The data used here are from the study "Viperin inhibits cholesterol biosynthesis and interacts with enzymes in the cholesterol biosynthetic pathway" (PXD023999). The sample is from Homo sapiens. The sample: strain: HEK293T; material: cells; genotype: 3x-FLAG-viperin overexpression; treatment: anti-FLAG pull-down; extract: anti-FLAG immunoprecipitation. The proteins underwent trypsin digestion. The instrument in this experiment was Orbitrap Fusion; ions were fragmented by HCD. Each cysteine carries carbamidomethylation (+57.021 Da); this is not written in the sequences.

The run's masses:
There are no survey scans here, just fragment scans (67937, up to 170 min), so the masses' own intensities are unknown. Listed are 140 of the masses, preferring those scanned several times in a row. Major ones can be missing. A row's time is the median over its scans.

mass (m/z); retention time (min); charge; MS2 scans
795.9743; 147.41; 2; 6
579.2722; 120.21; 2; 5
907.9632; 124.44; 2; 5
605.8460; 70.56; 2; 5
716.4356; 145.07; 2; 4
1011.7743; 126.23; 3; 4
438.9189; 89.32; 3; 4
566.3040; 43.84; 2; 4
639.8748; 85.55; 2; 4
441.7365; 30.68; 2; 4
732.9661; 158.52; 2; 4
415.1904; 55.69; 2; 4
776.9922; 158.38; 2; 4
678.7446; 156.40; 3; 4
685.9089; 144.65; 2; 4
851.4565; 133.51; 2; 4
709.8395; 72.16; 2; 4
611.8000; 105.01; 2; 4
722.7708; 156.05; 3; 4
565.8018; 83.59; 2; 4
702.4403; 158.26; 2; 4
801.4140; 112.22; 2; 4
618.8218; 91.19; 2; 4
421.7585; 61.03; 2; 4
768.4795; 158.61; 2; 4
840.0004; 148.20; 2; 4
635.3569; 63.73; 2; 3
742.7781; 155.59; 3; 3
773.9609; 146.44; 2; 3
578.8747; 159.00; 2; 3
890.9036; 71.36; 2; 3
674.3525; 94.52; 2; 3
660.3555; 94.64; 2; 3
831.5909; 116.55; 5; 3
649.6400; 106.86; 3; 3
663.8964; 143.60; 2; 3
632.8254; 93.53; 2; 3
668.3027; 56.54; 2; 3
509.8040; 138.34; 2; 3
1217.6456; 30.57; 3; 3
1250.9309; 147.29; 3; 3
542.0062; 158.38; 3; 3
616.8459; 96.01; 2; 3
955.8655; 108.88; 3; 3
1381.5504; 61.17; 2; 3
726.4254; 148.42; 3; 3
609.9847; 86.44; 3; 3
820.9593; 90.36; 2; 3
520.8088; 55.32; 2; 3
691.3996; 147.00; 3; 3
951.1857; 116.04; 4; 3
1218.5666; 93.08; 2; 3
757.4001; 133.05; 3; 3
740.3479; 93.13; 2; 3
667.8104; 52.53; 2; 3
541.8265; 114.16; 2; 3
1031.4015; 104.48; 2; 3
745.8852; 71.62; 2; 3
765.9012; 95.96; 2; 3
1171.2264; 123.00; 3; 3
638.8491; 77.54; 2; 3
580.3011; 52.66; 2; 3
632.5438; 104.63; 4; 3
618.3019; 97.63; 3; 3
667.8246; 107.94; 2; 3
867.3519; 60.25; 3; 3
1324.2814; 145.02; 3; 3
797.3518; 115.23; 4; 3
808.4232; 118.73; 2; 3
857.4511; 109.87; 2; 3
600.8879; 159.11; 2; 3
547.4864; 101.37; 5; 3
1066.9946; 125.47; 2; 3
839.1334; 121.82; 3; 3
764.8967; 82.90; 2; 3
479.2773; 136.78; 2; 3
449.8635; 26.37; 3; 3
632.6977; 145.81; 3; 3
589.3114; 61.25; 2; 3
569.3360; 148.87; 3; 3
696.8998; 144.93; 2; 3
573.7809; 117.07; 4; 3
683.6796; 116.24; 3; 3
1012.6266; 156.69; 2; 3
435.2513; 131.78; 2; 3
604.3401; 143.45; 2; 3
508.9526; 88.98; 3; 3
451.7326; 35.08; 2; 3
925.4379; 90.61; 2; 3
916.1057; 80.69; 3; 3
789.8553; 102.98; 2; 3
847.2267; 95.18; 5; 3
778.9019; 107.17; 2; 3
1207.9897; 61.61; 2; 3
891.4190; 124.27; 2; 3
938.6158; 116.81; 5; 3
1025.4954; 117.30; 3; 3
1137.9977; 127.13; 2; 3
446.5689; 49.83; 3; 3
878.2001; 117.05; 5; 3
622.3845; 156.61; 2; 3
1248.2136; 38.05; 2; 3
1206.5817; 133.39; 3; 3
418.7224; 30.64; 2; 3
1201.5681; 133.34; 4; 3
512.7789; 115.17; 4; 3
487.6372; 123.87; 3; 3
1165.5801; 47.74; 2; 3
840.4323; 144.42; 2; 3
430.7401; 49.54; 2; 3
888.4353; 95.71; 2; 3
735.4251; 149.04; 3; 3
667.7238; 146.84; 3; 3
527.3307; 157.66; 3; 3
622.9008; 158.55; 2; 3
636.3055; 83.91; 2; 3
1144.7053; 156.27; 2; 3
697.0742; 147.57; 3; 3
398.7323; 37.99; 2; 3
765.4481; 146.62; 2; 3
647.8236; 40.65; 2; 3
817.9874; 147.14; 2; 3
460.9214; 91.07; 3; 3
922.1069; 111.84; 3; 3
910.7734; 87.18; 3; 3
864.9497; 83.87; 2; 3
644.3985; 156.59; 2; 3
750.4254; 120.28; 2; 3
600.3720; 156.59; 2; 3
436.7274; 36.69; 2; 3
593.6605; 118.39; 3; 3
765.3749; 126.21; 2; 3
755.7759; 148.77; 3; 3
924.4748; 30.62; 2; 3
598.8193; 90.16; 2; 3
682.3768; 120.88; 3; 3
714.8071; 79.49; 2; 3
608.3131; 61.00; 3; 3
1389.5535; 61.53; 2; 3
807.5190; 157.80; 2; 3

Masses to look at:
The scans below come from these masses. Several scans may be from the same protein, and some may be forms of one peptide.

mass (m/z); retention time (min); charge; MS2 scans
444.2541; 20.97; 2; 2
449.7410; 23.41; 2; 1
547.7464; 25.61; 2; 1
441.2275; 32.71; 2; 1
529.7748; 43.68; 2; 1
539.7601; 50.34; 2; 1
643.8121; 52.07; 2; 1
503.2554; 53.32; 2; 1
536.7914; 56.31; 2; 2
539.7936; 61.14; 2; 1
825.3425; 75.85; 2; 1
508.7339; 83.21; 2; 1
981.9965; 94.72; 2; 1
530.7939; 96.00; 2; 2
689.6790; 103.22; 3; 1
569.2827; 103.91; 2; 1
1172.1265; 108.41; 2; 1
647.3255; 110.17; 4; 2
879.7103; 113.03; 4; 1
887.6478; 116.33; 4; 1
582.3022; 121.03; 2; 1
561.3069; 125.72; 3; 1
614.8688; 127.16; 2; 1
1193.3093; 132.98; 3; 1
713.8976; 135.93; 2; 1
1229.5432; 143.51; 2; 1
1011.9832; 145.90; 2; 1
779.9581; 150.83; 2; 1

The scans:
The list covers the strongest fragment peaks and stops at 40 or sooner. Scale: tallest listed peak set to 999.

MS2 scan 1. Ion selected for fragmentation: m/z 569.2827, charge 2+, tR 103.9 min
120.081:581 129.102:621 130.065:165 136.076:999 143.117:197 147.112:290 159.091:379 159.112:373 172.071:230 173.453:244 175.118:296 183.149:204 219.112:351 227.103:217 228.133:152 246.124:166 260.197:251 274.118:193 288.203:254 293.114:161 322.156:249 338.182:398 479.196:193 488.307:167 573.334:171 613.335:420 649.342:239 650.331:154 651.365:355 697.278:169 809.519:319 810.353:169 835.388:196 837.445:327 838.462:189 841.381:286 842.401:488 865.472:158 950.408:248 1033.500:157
Best hit: NGEWYEVLK
Conf.: 99%
Assignments: 147.112 y1, 260.197 y2, 488.307 y4, 651.365 y5, 837.445 y6, 172.071 b2, 129.102 y1-H2O, 136.076 imm(Y), 159.091 imm(W)

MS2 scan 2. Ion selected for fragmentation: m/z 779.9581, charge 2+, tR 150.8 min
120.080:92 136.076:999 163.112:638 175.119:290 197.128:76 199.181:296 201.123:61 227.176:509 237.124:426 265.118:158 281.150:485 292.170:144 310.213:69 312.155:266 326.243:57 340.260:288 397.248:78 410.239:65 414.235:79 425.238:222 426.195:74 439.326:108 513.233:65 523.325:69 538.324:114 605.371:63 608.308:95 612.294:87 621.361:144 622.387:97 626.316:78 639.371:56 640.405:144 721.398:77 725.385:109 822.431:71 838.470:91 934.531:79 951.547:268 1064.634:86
Best hit: LLIVSNPVDILTYV
Conf.: 98%
Assignments: 281.150 y2, 227.176 b2, 340.260 b3, 439.326 b4, 640.405 b6, 951.547 b9, 1064.634 b10, 622.387 b6-H2O, 934.531 b9-NH3, 199.181 a2, 197.128 internal PV, 237.124 internal TY-CO, 265.118 internal TY, 312.155 internal PVD, 326.243 internal LIV, 414.235 internal IVSN, 425.238 internal PVDI, 426.195 internal NPVD, 538.324 internal PVDIL, 639.371 internal PVDILT, 136.076 imm(Y)

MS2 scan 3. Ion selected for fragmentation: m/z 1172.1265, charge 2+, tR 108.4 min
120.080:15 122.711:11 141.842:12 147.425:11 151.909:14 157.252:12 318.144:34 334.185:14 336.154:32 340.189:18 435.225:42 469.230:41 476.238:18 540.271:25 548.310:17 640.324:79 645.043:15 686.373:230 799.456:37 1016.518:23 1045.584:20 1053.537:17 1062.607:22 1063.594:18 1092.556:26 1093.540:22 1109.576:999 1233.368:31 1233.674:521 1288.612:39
Best hit: unknown

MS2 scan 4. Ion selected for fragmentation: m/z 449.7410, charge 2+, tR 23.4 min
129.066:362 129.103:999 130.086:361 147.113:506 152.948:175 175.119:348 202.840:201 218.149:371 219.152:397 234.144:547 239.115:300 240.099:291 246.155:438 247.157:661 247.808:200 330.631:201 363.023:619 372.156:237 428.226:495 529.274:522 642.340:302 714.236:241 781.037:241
Best hit: QQLTGHSK
Conf.: 98%
Assignments: 147.113 y1, 234.144 y2, 428.226 y4, 529.274 y5, 129.103 y1-H2O, 130.086 y1-NH3, 239.115 b2-H2O, 240.099 b2-NH3

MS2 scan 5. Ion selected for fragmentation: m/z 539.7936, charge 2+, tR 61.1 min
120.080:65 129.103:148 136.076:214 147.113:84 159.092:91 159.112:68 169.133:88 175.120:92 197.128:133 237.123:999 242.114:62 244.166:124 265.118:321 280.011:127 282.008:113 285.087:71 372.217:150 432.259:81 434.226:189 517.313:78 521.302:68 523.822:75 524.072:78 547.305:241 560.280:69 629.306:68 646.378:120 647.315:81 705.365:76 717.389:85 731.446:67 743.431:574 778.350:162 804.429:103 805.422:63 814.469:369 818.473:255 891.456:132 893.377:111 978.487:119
Best hit: TYAPVISAEK
Conf.: 99%
Assignments: 147.113 y1, 434.226 y4, 547.305 y5, 646.378 y6, 743.431 y7, 372.217 y7^2, 814.469 y8, 265.118 b2, 129.103 y1-H2O, 237.123 a2, 169.133 internal PV-CO, 197.128 internal PV, 136.076 imm(Y)

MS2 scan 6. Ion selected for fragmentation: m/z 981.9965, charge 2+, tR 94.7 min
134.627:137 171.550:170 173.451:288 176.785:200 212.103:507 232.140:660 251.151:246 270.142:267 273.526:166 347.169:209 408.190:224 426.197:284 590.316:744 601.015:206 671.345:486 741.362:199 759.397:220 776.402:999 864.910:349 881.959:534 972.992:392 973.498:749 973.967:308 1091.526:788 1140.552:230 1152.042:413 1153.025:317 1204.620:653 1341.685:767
Best hit: EAPNPIHLTVDTSLQN(deam)GR
Conf.: 90%
Assignments: 232.140 y2, 347.169 y3, 776.402 y7, 1091.526 y10, 1204.620 y11, 1341.685 y12, 671.345 y12^2, 881.959 y16^2, 973.498 b9, 741.362 b7-H2O, 270.142 a3, 972.992 parent-H2O^2, 212.103 internal PN, 251.151 internal IH

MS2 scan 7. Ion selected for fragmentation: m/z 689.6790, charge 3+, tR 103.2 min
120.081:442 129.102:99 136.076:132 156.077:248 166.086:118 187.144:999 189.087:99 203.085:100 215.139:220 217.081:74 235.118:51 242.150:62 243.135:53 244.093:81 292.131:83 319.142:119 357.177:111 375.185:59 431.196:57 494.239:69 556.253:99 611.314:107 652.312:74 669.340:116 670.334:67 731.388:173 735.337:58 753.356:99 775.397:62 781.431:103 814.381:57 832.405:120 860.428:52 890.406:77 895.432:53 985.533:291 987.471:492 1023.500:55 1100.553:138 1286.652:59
Best hit: TLSGFSSTSVLPHTGYIYH
Conf.: 99%
Assignments: 156.077 y1, 319.142 y2, 652.312 y5, 753.356 y6, 987.471 y8, 494.239 y8^2, 1100.553 y9, 1286.652 y11, 215.139 b2, 187.144 a2, 189.087 internal ST, 235.118 internal PH, 292.131 internal SGF, 375.185 internal STSV, 556.253 internal PHTGY, 669.340 internal PHTGYI, 120.081 imm(F), 136.076 imm(Y)

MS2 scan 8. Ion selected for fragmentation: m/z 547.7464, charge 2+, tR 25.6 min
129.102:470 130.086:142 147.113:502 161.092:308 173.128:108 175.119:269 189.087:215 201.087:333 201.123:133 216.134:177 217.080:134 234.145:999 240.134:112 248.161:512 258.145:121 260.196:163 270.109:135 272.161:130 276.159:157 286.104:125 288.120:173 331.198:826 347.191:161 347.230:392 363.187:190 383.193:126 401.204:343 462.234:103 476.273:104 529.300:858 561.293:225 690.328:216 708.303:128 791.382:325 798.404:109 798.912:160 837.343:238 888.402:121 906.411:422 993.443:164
Best hit: TSDTETEPSK
Conf.: 99%
Assignments: 147.113 y1, 234.145 y2, 331.198 y3, 561.293 y5, 690.328 y6, 791.382 y7, 906.411 y8, 993.443 y9, 189.087 b2, 129.102 y1-H2O, 130.086 y1-NH3, 216.134 y2-H2O, 888.402 y8-H2O, 286.104 b3-H2O, 161.092 a2, 217.080 internal DT

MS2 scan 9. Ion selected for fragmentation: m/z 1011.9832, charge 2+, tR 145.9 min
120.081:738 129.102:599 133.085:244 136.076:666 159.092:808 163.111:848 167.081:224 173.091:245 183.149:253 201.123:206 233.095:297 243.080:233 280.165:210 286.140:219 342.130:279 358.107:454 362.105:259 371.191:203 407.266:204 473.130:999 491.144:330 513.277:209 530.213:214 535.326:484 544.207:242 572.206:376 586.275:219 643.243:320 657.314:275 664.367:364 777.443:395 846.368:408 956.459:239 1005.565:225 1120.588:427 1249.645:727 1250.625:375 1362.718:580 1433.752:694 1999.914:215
Best hit: EMDDVAIEDEVLEQLFK
Conf.: 99%
Assignments: 407.266 y3, 535.326 y4, 664.367 y5, 1005.565 y8, 1120.588 y9, 1362.718 y11, 1433.752 y12, 491.144 b4, 129.102 y1-H2O, 243.080 b2-H2O, 358.107 b3-H2O, 473.130 b4-H2O, 572.206 b5-H2O, 643.243 b6-H2O, 233.095 a2, 286.140 internal DVA, 362.105 internal MDD, 371.191 internal LEQ, 120.081 imm(F)

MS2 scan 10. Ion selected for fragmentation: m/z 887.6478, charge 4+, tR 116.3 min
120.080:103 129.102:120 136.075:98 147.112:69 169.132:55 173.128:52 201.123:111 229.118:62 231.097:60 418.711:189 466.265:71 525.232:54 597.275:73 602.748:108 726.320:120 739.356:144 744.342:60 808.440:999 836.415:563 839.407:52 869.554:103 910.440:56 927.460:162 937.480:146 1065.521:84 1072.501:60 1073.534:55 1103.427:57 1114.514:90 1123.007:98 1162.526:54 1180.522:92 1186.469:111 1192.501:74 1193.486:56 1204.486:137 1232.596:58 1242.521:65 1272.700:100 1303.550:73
Best hit: KYSSMFEDDTVTEYIYHCNVQTPSGETAFK
Conf.: 90%
Assignments: 147.112 y1, 466.265 y4, 739.356 y7, 836.415 y8, 418.711 y8^2, 937.480 y9, 1065.521 y10, 1072.501 y18^2, 1123.007 y19^2, 597.275 b5, 744.342 b6, 1103.427 b9, 1204.486 b10, 602.748 b10^2, 1303.550 b11, 1192.501 b19^2, 129.102 y1-H2O, 1114.514 y19-NH3^2, 726.320 b6-H2O, 1186.469 b10-H2O, 173.128 internal TV-CO, 201.123 internal TV, 231.097 internal TE, 120.080 imm(F), 136.075 imm(Y)

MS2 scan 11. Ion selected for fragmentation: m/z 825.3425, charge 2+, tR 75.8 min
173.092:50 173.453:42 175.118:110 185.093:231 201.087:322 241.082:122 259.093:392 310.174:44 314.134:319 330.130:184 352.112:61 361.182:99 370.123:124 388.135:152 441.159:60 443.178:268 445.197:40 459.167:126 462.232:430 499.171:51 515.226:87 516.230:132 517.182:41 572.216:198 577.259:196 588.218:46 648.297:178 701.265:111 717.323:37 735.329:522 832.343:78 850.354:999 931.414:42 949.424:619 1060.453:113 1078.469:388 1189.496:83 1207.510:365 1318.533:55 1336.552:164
Best hit: (ac)-AAEEEEVDSADTGER
Conf.: 99%
Assignments: 175.118 y1, 361.182 y3, 462.232 y4, 577.259 y5, 648.297 y6, 735.329 y7, 850.354 y8, 949.424 y9, 1078.469 y10, 1207.510 y11, 1336.552 y12, 185.093 b2, 314.134 b3, 443.178 b4, 572.216 b5, 701.265 b6, 717.323 y7-H2O, 832.343 y8-H2O, 931.414 y9-H2O, 1060.453 y10-H2O, 1189.496 y11-H2O, 1318.533 y12-H2O, 173.092 internal AE-CO, 201.087 internal AE, 241.082 internal EE-H2O, 259.093 internal EE, 330.130 internal AEE, 370.123 internal EEE-H2O, 388.135 internal EEE, 517.182 internal EEEE

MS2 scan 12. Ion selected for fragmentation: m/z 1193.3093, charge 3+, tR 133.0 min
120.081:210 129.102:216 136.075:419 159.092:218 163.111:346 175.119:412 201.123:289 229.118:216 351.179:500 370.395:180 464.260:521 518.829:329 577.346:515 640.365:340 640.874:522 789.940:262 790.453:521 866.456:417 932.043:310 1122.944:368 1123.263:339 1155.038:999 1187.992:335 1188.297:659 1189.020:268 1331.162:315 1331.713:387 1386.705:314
Best hit: VNHLILVEPWGFPERPDLADQDRPIPVWIR
Conf.: 60%
Assignments: 175.119 y1, 518.829 y8^2, 640.365 y10^2, 789.940 y13^2, 351.179 b3, 464.260 b4, 577.346 b5, 1386.705 y23-NH3^2, 120.081 imm(F), 159.092 imm(W)

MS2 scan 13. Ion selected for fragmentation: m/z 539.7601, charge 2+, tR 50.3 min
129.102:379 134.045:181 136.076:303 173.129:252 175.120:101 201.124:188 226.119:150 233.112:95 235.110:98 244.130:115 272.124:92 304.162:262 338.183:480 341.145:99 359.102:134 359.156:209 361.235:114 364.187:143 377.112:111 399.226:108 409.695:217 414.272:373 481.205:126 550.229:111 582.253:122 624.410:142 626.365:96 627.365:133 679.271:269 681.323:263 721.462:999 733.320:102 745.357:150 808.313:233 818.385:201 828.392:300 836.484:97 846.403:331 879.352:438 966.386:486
Best hit: VKEICDTVD
Conf.: 90%
Assignments: 134.045 y1, 233.112 y2, 745.357 b6, 846.403 b7, 828.392 b7-H2O
Probable second peptide in the scan: DKDPPIPVAK (2+), giving 244.130 b2, 359.156 b3, 414.272 y4, 624.410 y6, 721.462 y7, 836.484 y8

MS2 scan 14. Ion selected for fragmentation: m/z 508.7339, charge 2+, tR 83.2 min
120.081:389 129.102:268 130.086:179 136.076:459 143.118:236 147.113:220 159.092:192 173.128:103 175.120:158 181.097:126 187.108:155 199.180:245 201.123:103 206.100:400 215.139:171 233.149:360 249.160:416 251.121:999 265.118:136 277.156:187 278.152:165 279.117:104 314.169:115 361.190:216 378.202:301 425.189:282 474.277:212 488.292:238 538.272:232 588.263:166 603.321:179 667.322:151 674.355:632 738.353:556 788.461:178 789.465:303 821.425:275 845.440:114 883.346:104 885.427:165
Best hit: MFAEIM(ox)MK
Conf.: 90%
Other candidates: MFAEIMM(ox)K [5%]
These differ only in where the modification sits.
Assignments, assuming the first: 147.113 y1, 278.152 y2, 425.189 y3, 538.272 y4, 667.322 y5, 738.353 y6, 885.427 y7, 279.117 b2, 129.102 y1-H2O, 130.086 y1-NH3, 361.190 y3-CH4SO, 474.277 y4-CH4SO, 603.321 y5-CH4SO, 674.355 y6-CH4SO, 821.425 y7-CH4SO, 251.121 a2, 314.169 internal AEI, 120.081 imm(F)

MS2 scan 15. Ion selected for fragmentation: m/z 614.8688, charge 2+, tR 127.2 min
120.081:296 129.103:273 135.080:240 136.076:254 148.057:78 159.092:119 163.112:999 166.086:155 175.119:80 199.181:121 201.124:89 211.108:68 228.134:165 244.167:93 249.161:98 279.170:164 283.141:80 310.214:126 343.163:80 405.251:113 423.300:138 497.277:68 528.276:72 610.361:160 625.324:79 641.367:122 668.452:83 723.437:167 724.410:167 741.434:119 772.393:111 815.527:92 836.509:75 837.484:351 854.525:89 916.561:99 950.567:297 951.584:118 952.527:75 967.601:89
Best hit: VQDGKPVILLF
Conf.: 99%
Assignments: 166.086 y1, 279.170 y2, 228.134 b2, 343.163 b3, 528.276 b5, 625.324 b6, 837.484 b8, 950.567 b9, 211.108 b2-NH3, 310.214 internal PVI, 120.081 imm(F)

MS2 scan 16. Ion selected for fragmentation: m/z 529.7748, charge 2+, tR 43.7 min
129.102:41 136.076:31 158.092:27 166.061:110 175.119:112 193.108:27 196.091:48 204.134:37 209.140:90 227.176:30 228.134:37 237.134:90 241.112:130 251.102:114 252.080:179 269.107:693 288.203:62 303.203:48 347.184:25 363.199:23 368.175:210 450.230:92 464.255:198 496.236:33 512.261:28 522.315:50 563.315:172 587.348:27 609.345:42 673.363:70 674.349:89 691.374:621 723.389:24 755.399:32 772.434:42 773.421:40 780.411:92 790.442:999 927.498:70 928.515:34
Best hit: MHVQLSTSR
Conf.: 99%
Assignments: 175.119 y1, 363.199 y3, 450.230 y4, 563.315 y5, 691.374 y6, 790.442 y7, 927.498 y8, 464.255 y8^2, 269.107 b2, 368.175 b3, 496.236 b4, 158.092 y1-NH3, 673.363 y6-H2O, 674.349 y6-NH3, 772.434 y7-H2O, 773.421 y7-NH3, 241.112 a2, 209.140 internal HV-CO, 228.134 internal VQ, 237.134 internal HV
Probable second peptide in the scan: DYGNSPLHR (2+), giving 522.315 y4, 609.345 y5, 723.389 y6, 780.411 y7

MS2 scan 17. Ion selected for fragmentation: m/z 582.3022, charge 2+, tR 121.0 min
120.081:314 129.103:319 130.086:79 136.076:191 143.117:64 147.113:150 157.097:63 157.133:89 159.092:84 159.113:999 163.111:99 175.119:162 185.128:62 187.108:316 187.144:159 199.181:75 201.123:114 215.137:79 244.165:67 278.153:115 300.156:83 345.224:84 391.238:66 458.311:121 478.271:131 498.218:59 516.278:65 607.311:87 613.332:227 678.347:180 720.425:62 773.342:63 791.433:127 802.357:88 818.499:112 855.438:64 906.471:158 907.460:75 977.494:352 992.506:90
Best hit: SVADLAESIMK
Conf.: 99%
Assignments: 147.113 y1, 278.153 y2, 391.238 y3, 478.271 y4, 607.311 y5, 678.347 y6, 791.433 y7, 906.471 y8, 977.494 y9, 187.108 b2, 129.103 y1-H2O, 130.086 y1-NH3, 159.113 a2, 157.133 internal LA-CO, 185.128 internal LA, 201.123 internal SI, 300.156 internal ADL

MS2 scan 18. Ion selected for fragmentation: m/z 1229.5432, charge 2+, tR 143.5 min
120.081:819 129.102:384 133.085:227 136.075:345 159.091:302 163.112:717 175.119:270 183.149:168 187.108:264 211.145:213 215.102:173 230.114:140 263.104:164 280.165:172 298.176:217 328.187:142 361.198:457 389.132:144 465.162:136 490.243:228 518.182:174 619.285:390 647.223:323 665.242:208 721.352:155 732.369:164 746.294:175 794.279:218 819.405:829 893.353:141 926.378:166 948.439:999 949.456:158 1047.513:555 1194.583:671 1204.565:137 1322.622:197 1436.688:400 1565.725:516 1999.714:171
Best hit: FDSDAEEVENQFVESIEEWR
Conf.: 99%
Assignments: 175.119 y1, 361.198 y2, 490.243 y3, 619.285 y4, 732.369 y5, 819.405 y6, 948.439 y7, 1047.513 y8, 1194.583 y9, 1436.688 y11, 1565.725 y12, 263.104 b2, 465.162 b4, 665.242 b6, 794.279 b7, 893.353 b8, 389.132 internal DSDA, 120.081 imm(F), 159.091 imm(W)

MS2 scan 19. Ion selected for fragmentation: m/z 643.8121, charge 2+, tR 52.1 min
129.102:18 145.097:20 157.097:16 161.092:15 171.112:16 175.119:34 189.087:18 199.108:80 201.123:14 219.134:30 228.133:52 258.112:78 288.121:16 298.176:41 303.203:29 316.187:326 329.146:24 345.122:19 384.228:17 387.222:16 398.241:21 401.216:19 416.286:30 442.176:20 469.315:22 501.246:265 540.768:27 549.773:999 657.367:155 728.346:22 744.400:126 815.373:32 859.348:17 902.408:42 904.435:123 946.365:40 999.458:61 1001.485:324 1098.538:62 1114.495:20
Best hit: TSPPCSPANLSR
Conf.: 99%
Assignments: 175.119 y1, 657.367 y6, 744.400 y7, 904.435 y8, 1001.485 y9, 501.246 y9^2, 1098.538 y10, 549.773 y10^2, 189.087 b2, 540.768 y10-H2O^2, 161.092 a2, 201.123 internal LS, 228.133 internal NL, 345.122 internal PCS, 442.176 internal SPPC

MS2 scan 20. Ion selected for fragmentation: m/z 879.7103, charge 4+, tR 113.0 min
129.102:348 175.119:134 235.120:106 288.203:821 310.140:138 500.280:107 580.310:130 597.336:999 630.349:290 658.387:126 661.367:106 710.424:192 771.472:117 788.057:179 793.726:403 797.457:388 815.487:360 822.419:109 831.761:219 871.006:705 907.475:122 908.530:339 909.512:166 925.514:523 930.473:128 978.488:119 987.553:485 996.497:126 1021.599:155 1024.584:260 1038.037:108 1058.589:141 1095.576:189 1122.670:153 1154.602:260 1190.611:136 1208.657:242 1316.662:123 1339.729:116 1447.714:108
Best hit: KTLSGFSSTSVLPHTGYIYHSDIVQSLPPDLR
Conf.: 90%
Assignments: 175.119 y1, 288.203 y2, 500.280 y4, 597.336 y5, 710.424 y6, 797.457 y7, 925.514 y8, 1024.584 y9, 1339.729 y12, 1154.602 y20^2, 996.497 b10, 1095.576 b11, 1208.657 b12, 793.726 b22^3, 580.310 y5-NH3, 661.367 y12-H2O^2, 978.488 b10-H2O, 930.473 b18-NH3^2, 235.120 internal PH, 310.140 internal PPD
Probable second peptide in the scan: EPPLSLTIHLTSPVVR (2+), giving 658.387 y6, 771.472 y7, 908.530 y8, 1122.670 y10

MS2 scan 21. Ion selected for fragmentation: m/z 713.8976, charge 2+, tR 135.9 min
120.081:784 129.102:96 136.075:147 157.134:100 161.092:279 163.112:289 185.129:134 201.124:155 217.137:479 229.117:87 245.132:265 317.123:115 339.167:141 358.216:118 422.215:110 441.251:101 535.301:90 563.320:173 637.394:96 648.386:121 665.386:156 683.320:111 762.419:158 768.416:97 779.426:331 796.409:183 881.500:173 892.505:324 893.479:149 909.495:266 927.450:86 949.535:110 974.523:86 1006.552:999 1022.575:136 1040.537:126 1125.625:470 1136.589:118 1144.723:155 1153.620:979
Best hit: MILLGHNLGGFLAA
Conf.: 99%
Assignments: 161.092 y2, 762.419 y8, 535.301 y11^2, 648.386 y13^2, 245.132 b2, 358.216 b3, 665.386 b6, 779.426 b7, 892.505 b8, 949.535 b9, 1006.552 b10, 1153.620 b11, 1136.589 b11-NH3, 217.137 a2, 1125.625 a11, 157.134 internal LA-CO, 185.129 internal LA, 422.215 internal LGHN, 120.081 imm(F)

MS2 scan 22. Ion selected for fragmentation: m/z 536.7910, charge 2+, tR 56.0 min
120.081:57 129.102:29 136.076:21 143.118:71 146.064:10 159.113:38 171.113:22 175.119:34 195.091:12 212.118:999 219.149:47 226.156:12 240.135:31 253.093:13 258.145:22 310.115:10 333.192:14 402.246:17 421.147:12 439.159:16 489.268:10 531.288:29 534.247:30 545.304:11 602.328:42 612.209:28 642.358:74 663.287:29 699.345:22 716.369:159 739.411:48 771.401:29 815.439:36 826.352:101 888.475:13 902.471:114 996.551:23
Best hit: GISVNAEQVR
Conf.: 99%
Assignments: 175.119 y1, 402.246 y3, 531.288 y4, 602.328 y5, 716.369 y6, 815.439 y7, 902.471 y8, 171.113 b2, 258.145 b3, 699.345 y6-NH3, 240.135 b3-H2O, 143.118 a2

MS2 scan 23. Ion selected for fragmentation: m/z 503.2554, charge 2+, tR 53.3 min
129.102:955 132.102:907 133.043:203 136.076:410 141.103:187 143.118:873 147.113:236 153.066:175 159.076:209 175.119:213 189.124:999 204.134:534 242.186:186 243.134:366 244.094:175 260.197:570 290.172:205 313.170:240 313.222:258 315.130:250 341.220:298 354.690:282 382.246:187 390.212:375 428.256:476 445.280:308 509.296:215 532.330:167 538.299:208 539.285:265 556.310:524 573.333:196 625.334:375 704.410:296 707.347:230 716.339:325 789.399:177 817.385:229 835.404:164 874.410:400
Best hit: KLADQCTGL
Conf.: 99%
Assignments: 132.102 y1, 189.124 y2, 290.172 y3, 242.186 b2, 313.222 b3, 428.256 b4, 556.310 b5, 716.339 b6, 817.385 b7, 874.410 b8, 538.299 b5-H2O, 539.285 b5-NH3, 315.130 internal ADQ, 133.043 imm(C(cam))

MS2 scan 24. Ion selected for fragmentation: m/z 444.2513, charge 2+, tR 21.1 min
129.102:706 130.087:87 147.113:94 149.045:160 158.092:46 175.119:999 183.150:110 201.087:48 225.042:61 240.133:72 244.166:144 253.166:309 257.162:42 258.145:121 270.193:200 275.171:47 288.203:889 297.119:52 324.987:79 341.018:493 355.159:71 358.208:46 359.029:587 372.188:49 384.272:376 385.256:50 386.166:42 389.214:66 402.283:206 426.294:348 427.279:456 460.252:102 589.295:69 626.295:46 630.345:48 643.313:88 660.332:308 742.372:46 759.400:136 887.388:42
Best hit: KVAEANQK
Conf.: 99%
Assignments: 147.113 y1, 275.171 y2, 389.214 y3, 460.252 y4, 589.295 y5, 660.332 y6, 759.400 y7, 129.102 y1-H2O, 130.087 y1-NH3, 257.162 y2-H2O, 258.145 y2-NH3, 372.188 y3-NH3, 742.372 y7-NH3

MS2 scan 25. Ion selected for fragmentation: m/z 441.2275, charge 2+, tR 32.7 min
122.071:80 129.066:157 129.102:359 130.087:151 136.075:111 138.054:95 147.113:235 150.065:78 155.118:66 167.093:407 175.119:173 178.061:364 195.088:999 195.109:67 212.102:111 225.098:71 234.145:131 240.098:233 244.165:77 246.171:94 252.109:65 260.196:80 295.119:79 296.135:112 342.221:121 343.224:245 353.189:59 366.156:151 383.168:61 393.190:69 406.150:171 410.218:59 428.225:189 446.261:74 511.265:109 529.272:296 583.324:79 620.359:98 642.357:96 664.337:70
Relative to scan 4, this peptide measures about 17.03 Da lighter. The peaks in common include that scan's y1, y2, y4 and y5.
Best hit: (pyro)-QQLTGHSK
Conf.: 99%
Assignments: 147.113 y1, 234.145 y2, 428.225 y4, 529.272 y5, 642.357 y6, 240.098 b2, 129.102 y1-H2O, 130.087 y1-NH3, 353.189 y3-H2O, 410.218 y4-H2O, 511.265 y5-H2O, 212.102 a2, 296.135 internal TGH, 383.168 internal TGHS

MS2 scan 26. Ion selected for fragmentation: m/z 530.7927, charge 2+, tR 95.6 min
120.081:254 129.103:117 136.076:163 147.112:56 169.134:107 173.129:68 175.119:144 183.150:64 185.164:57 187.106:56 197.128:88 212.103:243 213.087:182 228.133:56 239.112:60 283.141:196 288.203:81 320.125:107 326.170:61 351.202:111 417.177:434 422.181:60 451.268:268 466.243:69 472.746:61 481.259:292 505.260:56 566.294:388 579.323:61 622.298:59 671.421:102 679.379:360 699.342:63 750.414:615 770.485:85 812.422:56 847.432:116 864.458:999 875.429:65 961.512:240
Best hit: VPNALDYIR
Conf.: 99%
Assignments: 175.119 y1, 288.203 y2, 451.268 y3, 566.294 y4, 679.379 y5, 750.414 y6, 864.458 y7, 961.512 y8, 481.259 y8^2, 197.128 b2, 847.432 y7-NH3, 472.746 y8-NH3^2, 169.134 a2, 212.103 internal PN, 283.141 internal PNA, 136.076 imm(Y)

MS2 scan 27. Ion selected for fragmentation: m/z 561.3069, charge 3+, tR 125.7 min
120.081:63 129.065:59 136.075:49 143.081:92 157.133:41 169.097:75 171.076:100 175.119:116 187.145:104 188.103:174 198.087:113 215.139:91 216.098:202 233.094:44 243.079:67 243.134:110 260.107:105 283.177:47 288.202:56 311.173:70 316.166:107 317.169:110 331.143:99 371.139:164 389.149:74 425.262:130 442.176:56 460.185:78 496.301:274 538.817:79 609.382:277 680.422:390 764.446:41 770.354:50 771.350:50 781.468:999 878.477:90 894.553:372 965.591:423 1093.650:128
Best hit: NTIEMQAITALAHLR
Conf.: 99%
Assignments: 175.119 y1, 288.202 y2, 425.262 y3, 496.301 y4, 609.382 y5, 680.422 y6, 781.468 y7, 894.553 y8, 965.591 y9, 1093.650 y10, 216.098 b2, 764.446 y7-NH3, 538.817 y10-NH3^2, 198.087 b2-H2O, 311.173 b3-H2O, 770.354 b7-H2O, 188.103 a2, 187.145 internal TI-CO, 215.139 internal TI, 243.134 internal IE, 260.107 internal MQ, 331.143 internal MQA, 371.139 internal EMQ-H2O, 389.149 internal EMQ, 460.185 internal EMQA

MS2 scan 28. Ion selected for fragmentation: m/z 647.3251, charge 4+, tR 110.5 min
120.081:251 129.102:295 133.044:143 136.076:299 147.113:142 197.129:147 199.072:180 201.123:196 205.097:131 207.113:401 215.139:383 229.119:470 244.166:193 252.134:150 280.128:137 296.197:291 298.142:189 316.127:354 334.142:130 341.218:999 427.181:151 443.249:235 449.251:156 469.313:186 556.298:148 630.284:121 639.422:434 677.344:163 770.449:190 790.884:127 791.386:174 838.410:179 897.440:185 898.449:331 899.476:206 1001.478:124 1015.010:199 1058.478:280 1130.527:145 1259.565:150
Best hit: ESVELPLTHPEYYEEMGIKPPK
Conf.: 90%
Assignments: 147.113 y1, 244.166 y2, 341.218 y3, 469.313 y4, 639.422 y6, 790.884 y13^2, 1015.010 y17^2, 129.102 y1-H2O, 199.072 b2-H2O, 298.142 b3-H2O, 427.181 b4-H2O, 449.251 internal PLTH, 136.076 imm(Y), 791.386 y13^2 M+1

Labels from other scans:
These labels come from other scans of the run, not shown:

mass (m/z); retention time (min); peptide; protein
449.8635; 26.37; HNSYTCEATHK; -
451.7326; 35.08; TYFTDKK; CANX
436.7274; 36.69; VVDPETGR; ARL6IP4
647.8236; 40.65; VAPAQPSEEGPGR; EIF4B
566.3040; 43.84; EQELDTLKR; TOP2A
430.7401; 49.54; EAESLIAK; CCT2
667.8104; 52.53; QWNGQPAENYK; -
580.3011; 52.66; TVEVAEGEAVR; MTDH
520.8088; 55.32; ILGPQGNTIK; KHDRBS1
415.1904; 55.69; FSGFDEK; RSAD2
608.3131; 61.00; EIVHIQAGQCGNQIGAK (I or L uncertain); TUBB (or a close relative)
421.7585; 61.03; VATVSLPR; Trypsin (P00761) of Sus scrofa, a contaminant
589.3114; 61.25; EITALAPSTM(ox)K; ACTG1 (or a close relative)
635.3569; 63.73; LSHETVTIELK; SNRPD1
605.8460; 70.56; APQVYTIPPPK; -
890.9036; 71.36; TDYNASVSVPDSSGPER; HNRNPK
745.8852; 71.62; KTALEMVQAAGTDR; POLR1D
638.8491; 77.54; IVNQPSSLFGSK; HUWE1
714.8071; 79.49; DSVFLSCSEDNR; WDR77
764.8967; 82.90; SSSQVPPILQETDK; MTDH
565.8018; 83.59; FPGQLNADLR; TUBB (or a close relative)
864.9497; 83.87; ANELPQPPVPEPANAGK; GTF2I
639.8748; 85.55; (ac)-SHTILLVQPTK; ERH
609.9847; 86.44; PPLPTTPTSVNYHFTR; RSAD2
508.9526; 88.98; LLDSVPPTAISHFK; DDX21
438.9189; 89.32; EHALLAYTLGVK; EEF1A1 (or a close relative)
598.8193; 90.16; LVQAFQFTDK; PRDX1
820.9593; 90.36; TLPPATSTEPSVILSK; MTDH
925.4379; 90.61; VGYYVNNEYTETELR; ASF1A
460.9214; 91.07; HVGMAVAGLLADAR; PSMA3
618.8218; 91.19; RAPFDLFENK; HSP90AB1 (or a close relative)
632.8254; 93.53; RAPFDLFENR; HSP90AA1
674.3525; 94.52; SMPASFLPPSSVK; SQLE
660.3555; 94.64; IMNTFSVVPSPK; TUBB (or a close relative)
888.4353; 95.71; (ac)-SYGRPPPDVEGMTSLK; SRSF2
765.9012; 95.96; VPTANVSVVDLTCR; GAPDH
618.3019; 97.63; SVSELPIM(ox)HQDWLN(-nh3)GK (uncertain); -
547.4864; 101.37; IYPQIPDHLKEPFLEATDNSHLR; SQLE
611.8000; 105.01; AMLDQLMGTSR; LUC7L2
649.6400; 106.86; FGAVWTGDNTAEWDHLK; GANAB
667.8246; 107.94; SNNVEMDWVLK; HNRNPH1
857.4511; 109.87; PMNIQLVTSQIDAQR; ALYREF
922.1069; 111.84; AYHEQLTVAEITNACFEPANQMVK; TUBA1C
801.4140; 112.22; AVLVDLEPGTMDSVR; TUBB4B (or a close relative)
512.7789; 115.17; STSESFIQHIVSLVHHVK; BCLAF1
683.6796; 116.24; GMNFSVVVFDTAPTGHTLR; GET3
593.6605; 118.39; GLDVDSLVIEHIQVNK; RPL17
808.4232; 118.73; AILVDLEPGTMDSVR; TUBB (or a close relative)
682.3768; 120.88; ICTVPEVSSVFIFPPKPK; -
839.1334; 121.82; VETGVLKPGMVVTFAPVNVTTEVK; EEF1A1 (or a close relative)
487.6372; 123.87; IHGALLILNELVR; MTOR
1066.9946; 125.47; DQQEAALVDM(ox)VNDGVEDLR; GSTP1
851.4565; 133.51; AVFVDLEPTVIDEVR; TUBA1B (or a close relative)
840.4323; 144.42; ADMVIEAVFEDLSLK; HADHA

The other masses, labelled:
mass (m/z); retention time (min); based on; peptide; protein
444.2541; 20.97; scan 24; KVAEANQK; PRPF31
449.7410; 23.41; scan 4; QQLTGHSK; TLN1
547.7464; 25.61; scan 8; TSDTETEPSK; MKI67
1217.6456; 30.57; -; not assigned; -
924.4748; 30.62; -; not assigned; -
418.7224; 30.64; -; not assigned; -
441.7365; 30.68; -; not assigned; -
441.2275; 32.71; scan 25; (pyro)-QQLTGHSK; TLN1
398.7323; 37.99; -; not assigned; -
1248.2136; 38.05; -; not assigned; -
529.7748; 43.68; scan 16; MHVQLSTSR; RBM4 (or a close relative)
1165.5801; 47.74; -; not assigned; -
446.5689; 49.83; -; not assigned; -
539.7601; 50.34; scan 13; VKEICDTVD; ABHD5
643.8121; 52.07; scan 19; TSPPCSPANLSR; PCYT1A
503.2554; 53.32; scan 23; KLADQCTGL; TUBA1B (or a close relative)
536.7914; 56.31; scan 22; GISVNAEQVR; HEATR1
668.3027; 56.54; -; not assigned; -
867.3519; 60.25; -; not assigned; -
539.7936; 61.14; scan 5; TYAPVISAEK; TUBA1B (or a close relative)
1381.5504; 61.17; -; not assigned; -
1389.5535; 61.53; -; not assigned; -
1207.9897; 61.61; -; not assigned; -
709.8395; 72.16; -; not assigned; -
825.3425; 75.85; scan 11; (ac)-AAEEEEVDSADTGER; ABHD5
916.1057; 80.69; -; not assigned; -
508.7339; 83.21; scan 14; MFAEIM(ox)MK (site uncertain); PRPF31
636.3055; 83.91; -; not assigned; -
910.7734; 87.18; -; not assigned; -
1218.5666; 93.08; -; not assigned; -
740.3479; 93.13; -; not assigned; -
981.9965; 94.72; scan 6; EAPNPIHLTVDTSLQN(deam)GR; EIF3F
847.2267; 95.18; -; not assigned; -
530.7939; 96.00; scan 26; VPNALDYIR; PRPF31
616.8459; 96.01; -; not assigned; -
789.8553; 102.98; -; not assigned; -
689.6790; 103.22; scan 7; TLSGFSSTSVLPHTGYIYH; PRPF31
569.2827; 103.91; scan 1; NGEWYEVLK; HEATR1
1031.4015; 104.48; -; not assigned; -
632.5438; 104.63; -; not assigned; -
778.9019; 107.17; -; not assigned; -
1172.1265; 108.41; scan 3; not assigned; -
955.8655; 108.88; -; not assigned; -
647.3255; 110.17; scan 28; ESVELPLTHPEYYEEMGIKPPK; PSMC1
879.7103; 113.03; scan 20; KTLSGFSSTSVLPHTGYIYHSDIVQSLPPDLR; PRPF31
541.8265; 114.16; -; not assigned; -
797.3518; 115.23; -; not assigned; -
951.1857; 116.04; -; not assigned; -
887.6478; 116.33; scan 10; KYSSMFEDDTVTEYIYHCNVQTPSGETAFK; ABHD5
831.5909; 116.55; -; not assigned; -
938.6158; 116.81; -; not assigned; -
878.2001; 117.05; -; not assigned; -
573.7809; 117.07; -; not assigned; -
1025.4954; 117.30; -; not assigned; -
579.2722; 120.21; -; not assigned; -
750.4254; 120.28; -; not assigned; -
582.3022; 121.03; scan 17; SVADLAESIMK; LDHA
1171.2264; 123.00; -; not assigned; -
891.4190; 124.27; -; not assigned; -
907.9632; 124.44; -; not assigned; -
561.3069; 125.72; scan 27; NTIEMQAITALAHLR; GTPBP4
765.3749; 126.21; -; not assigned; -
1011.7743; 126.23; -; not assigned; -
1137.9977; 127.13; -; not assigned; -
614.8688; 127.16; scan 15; VQDGKPVILLF; AAAS
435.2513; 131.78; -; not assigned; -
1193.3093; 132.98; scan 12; VNHLILVEPWGFPERPDLADQDRPIPVWIR (uncertain); ABHD5, if the peptide is right
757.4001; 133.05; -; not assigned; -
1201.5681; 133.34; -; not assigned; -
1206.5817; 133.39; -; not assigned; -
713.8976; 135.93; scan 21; MILLGHNLGGFLAA; ABHD5
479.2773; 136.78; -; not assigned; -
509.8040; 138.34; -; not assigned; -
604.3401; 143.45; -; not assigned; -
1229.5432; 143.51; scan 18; FDSDAEEVENQFVESIEEWR; ABHD5
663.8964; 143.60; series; likely a PEG-type polymer or detergent, in a series with steps of C2H4O; -
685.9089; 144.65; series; likely a PEG-type polymer or detergent, in a series with steps of C2H4O; -
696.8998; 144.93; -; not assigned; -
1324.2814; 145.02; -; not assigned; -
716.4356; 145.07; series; likely a PEG-type polymer or detergent, in a series with steps of C2H4O; -
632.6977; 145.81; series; likely a PEG-type polymer or detergent, in a series with steps of C2H4O; -
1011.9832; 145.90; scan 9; EMDDVAIEDEVLEQLFK; NBN
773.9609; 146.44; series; likely a PEG-type polymer or detergent, in a series with steps of C2H4O; -
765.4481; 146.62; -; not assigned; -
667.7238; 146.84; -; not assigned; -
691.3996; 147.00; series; likely a PEG-type polymer or detergent, in a series with steps of C2H4O; -
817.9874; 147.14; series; likely a PEG-type polymer or detergent, in a series with steps of C2H4O; -
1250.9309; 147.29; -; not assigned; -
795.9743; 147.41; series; likely a PEG-type polymer or detergent, in a series with steps of C2H4O; -
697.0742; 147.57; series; likely a PEG-type polymer or detergent, in a series with steps of C2H4O; -
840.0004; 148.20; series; likely a PEG-type polymer or detergent, in a series with steps of C2H4O; -
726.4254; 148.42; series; likely a PEG-type polymer or detergent, in a series with steps of C2H4O; -
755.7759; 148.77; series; likely a PEG-type polymer or detergent, in a series with steps of C2H4O; -
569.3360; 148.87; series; likely a PEG-type polymer or detergent, in a series with steps of C2H4O; -
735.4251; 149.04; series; likely a PEG-type polymer or detergent, in a series with steps of C2H4O; -
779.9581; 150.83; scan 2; LLIVSNPVDILTYV; LDHA (or a close relative)
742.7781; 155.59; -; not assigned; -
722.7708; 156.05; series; likely a PEG-type polymer or detergent, in a series with steps of C2H4O; -
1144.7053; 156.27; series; likely a PEG-type polymer or detergent, in a series with steps of C2H4O; -
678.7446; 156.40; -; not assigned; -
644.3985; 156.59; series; likely a PEG-type polymer or detergent, in a series with steps of C2H4O; -
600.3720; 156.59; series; likely a PEG-type polymer or detergent, in a series with steps of C2H4O; -
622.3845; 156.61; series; likely a PEG-type polymer or detergent, in a series with steps of C2H4O; -
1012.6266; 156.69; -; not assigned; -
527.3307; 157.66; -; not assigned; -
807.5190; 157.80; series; likely a PEG-type polymer or detergent, in a series with steps of C2H4O; -
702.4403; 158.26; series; likely a PEG-type polymer or detergent, in a series with steps of C2H4O; -
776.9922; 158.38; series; likely a PEG-type polymer or detergent, in a series with steps of C2H4O; -
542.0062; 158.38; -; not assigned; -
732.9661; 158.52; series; likely a PEG-type polymer or detergent, in a series with steps of C2H4O; -
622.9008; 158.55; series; likely a PEG-type polymer or detergent, in a series with steps of C2H4O; -
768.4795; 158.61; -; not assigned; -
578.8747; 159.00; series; likely a PEG-type polymer or detergent, in a series with steps of C2H4O; -
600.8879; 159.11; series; likely a PEG-type polymer or detergent, in a series with steps of C2H4O; -

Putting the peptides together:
- Scans 1 and 22: 2 peptides of HEAT repeat-containing protein 1 (HEATR1, Q9H583). These scans cover residues 569-577 and 1153-1162 of its 2144 residues.
- Scans 2 and 17: 2 peptides of L-lactate dehydrogenase A chain (LDHA, P00338). These scans cover residues 133-146 and 255-265 of its 332 residues. 1 of the peptides could also come from a close relative.
- Scans 5 and 23: 2 peptides of Tubulin alpha-1B chain (TUBA1B, P68363). These scans cover residues 124-132 and 271-280 of its 451 residues. Each could also come from a close relative.
- Scans 7, 14, 20, 24 and 26: 5 peptides of U4/U6 small nuclear ribonucleoprotein Prp31 (PRPF31, Q8WWY3). These scans cover residues 59-66, 129-137, 257-288 and 471-478 of its 499 residues.
- Scans 10, 11, 13, 18 and 21: 5 peptides of 1-acylglycerol-3-phosphate O-acyltransferase ABHD5 (ABHD5, Q8WTS1). These scans cover residues 2-16, 120-139, 147-160, 235-264 and 341-349 of its 349 residues. Scan 12 may belong here too.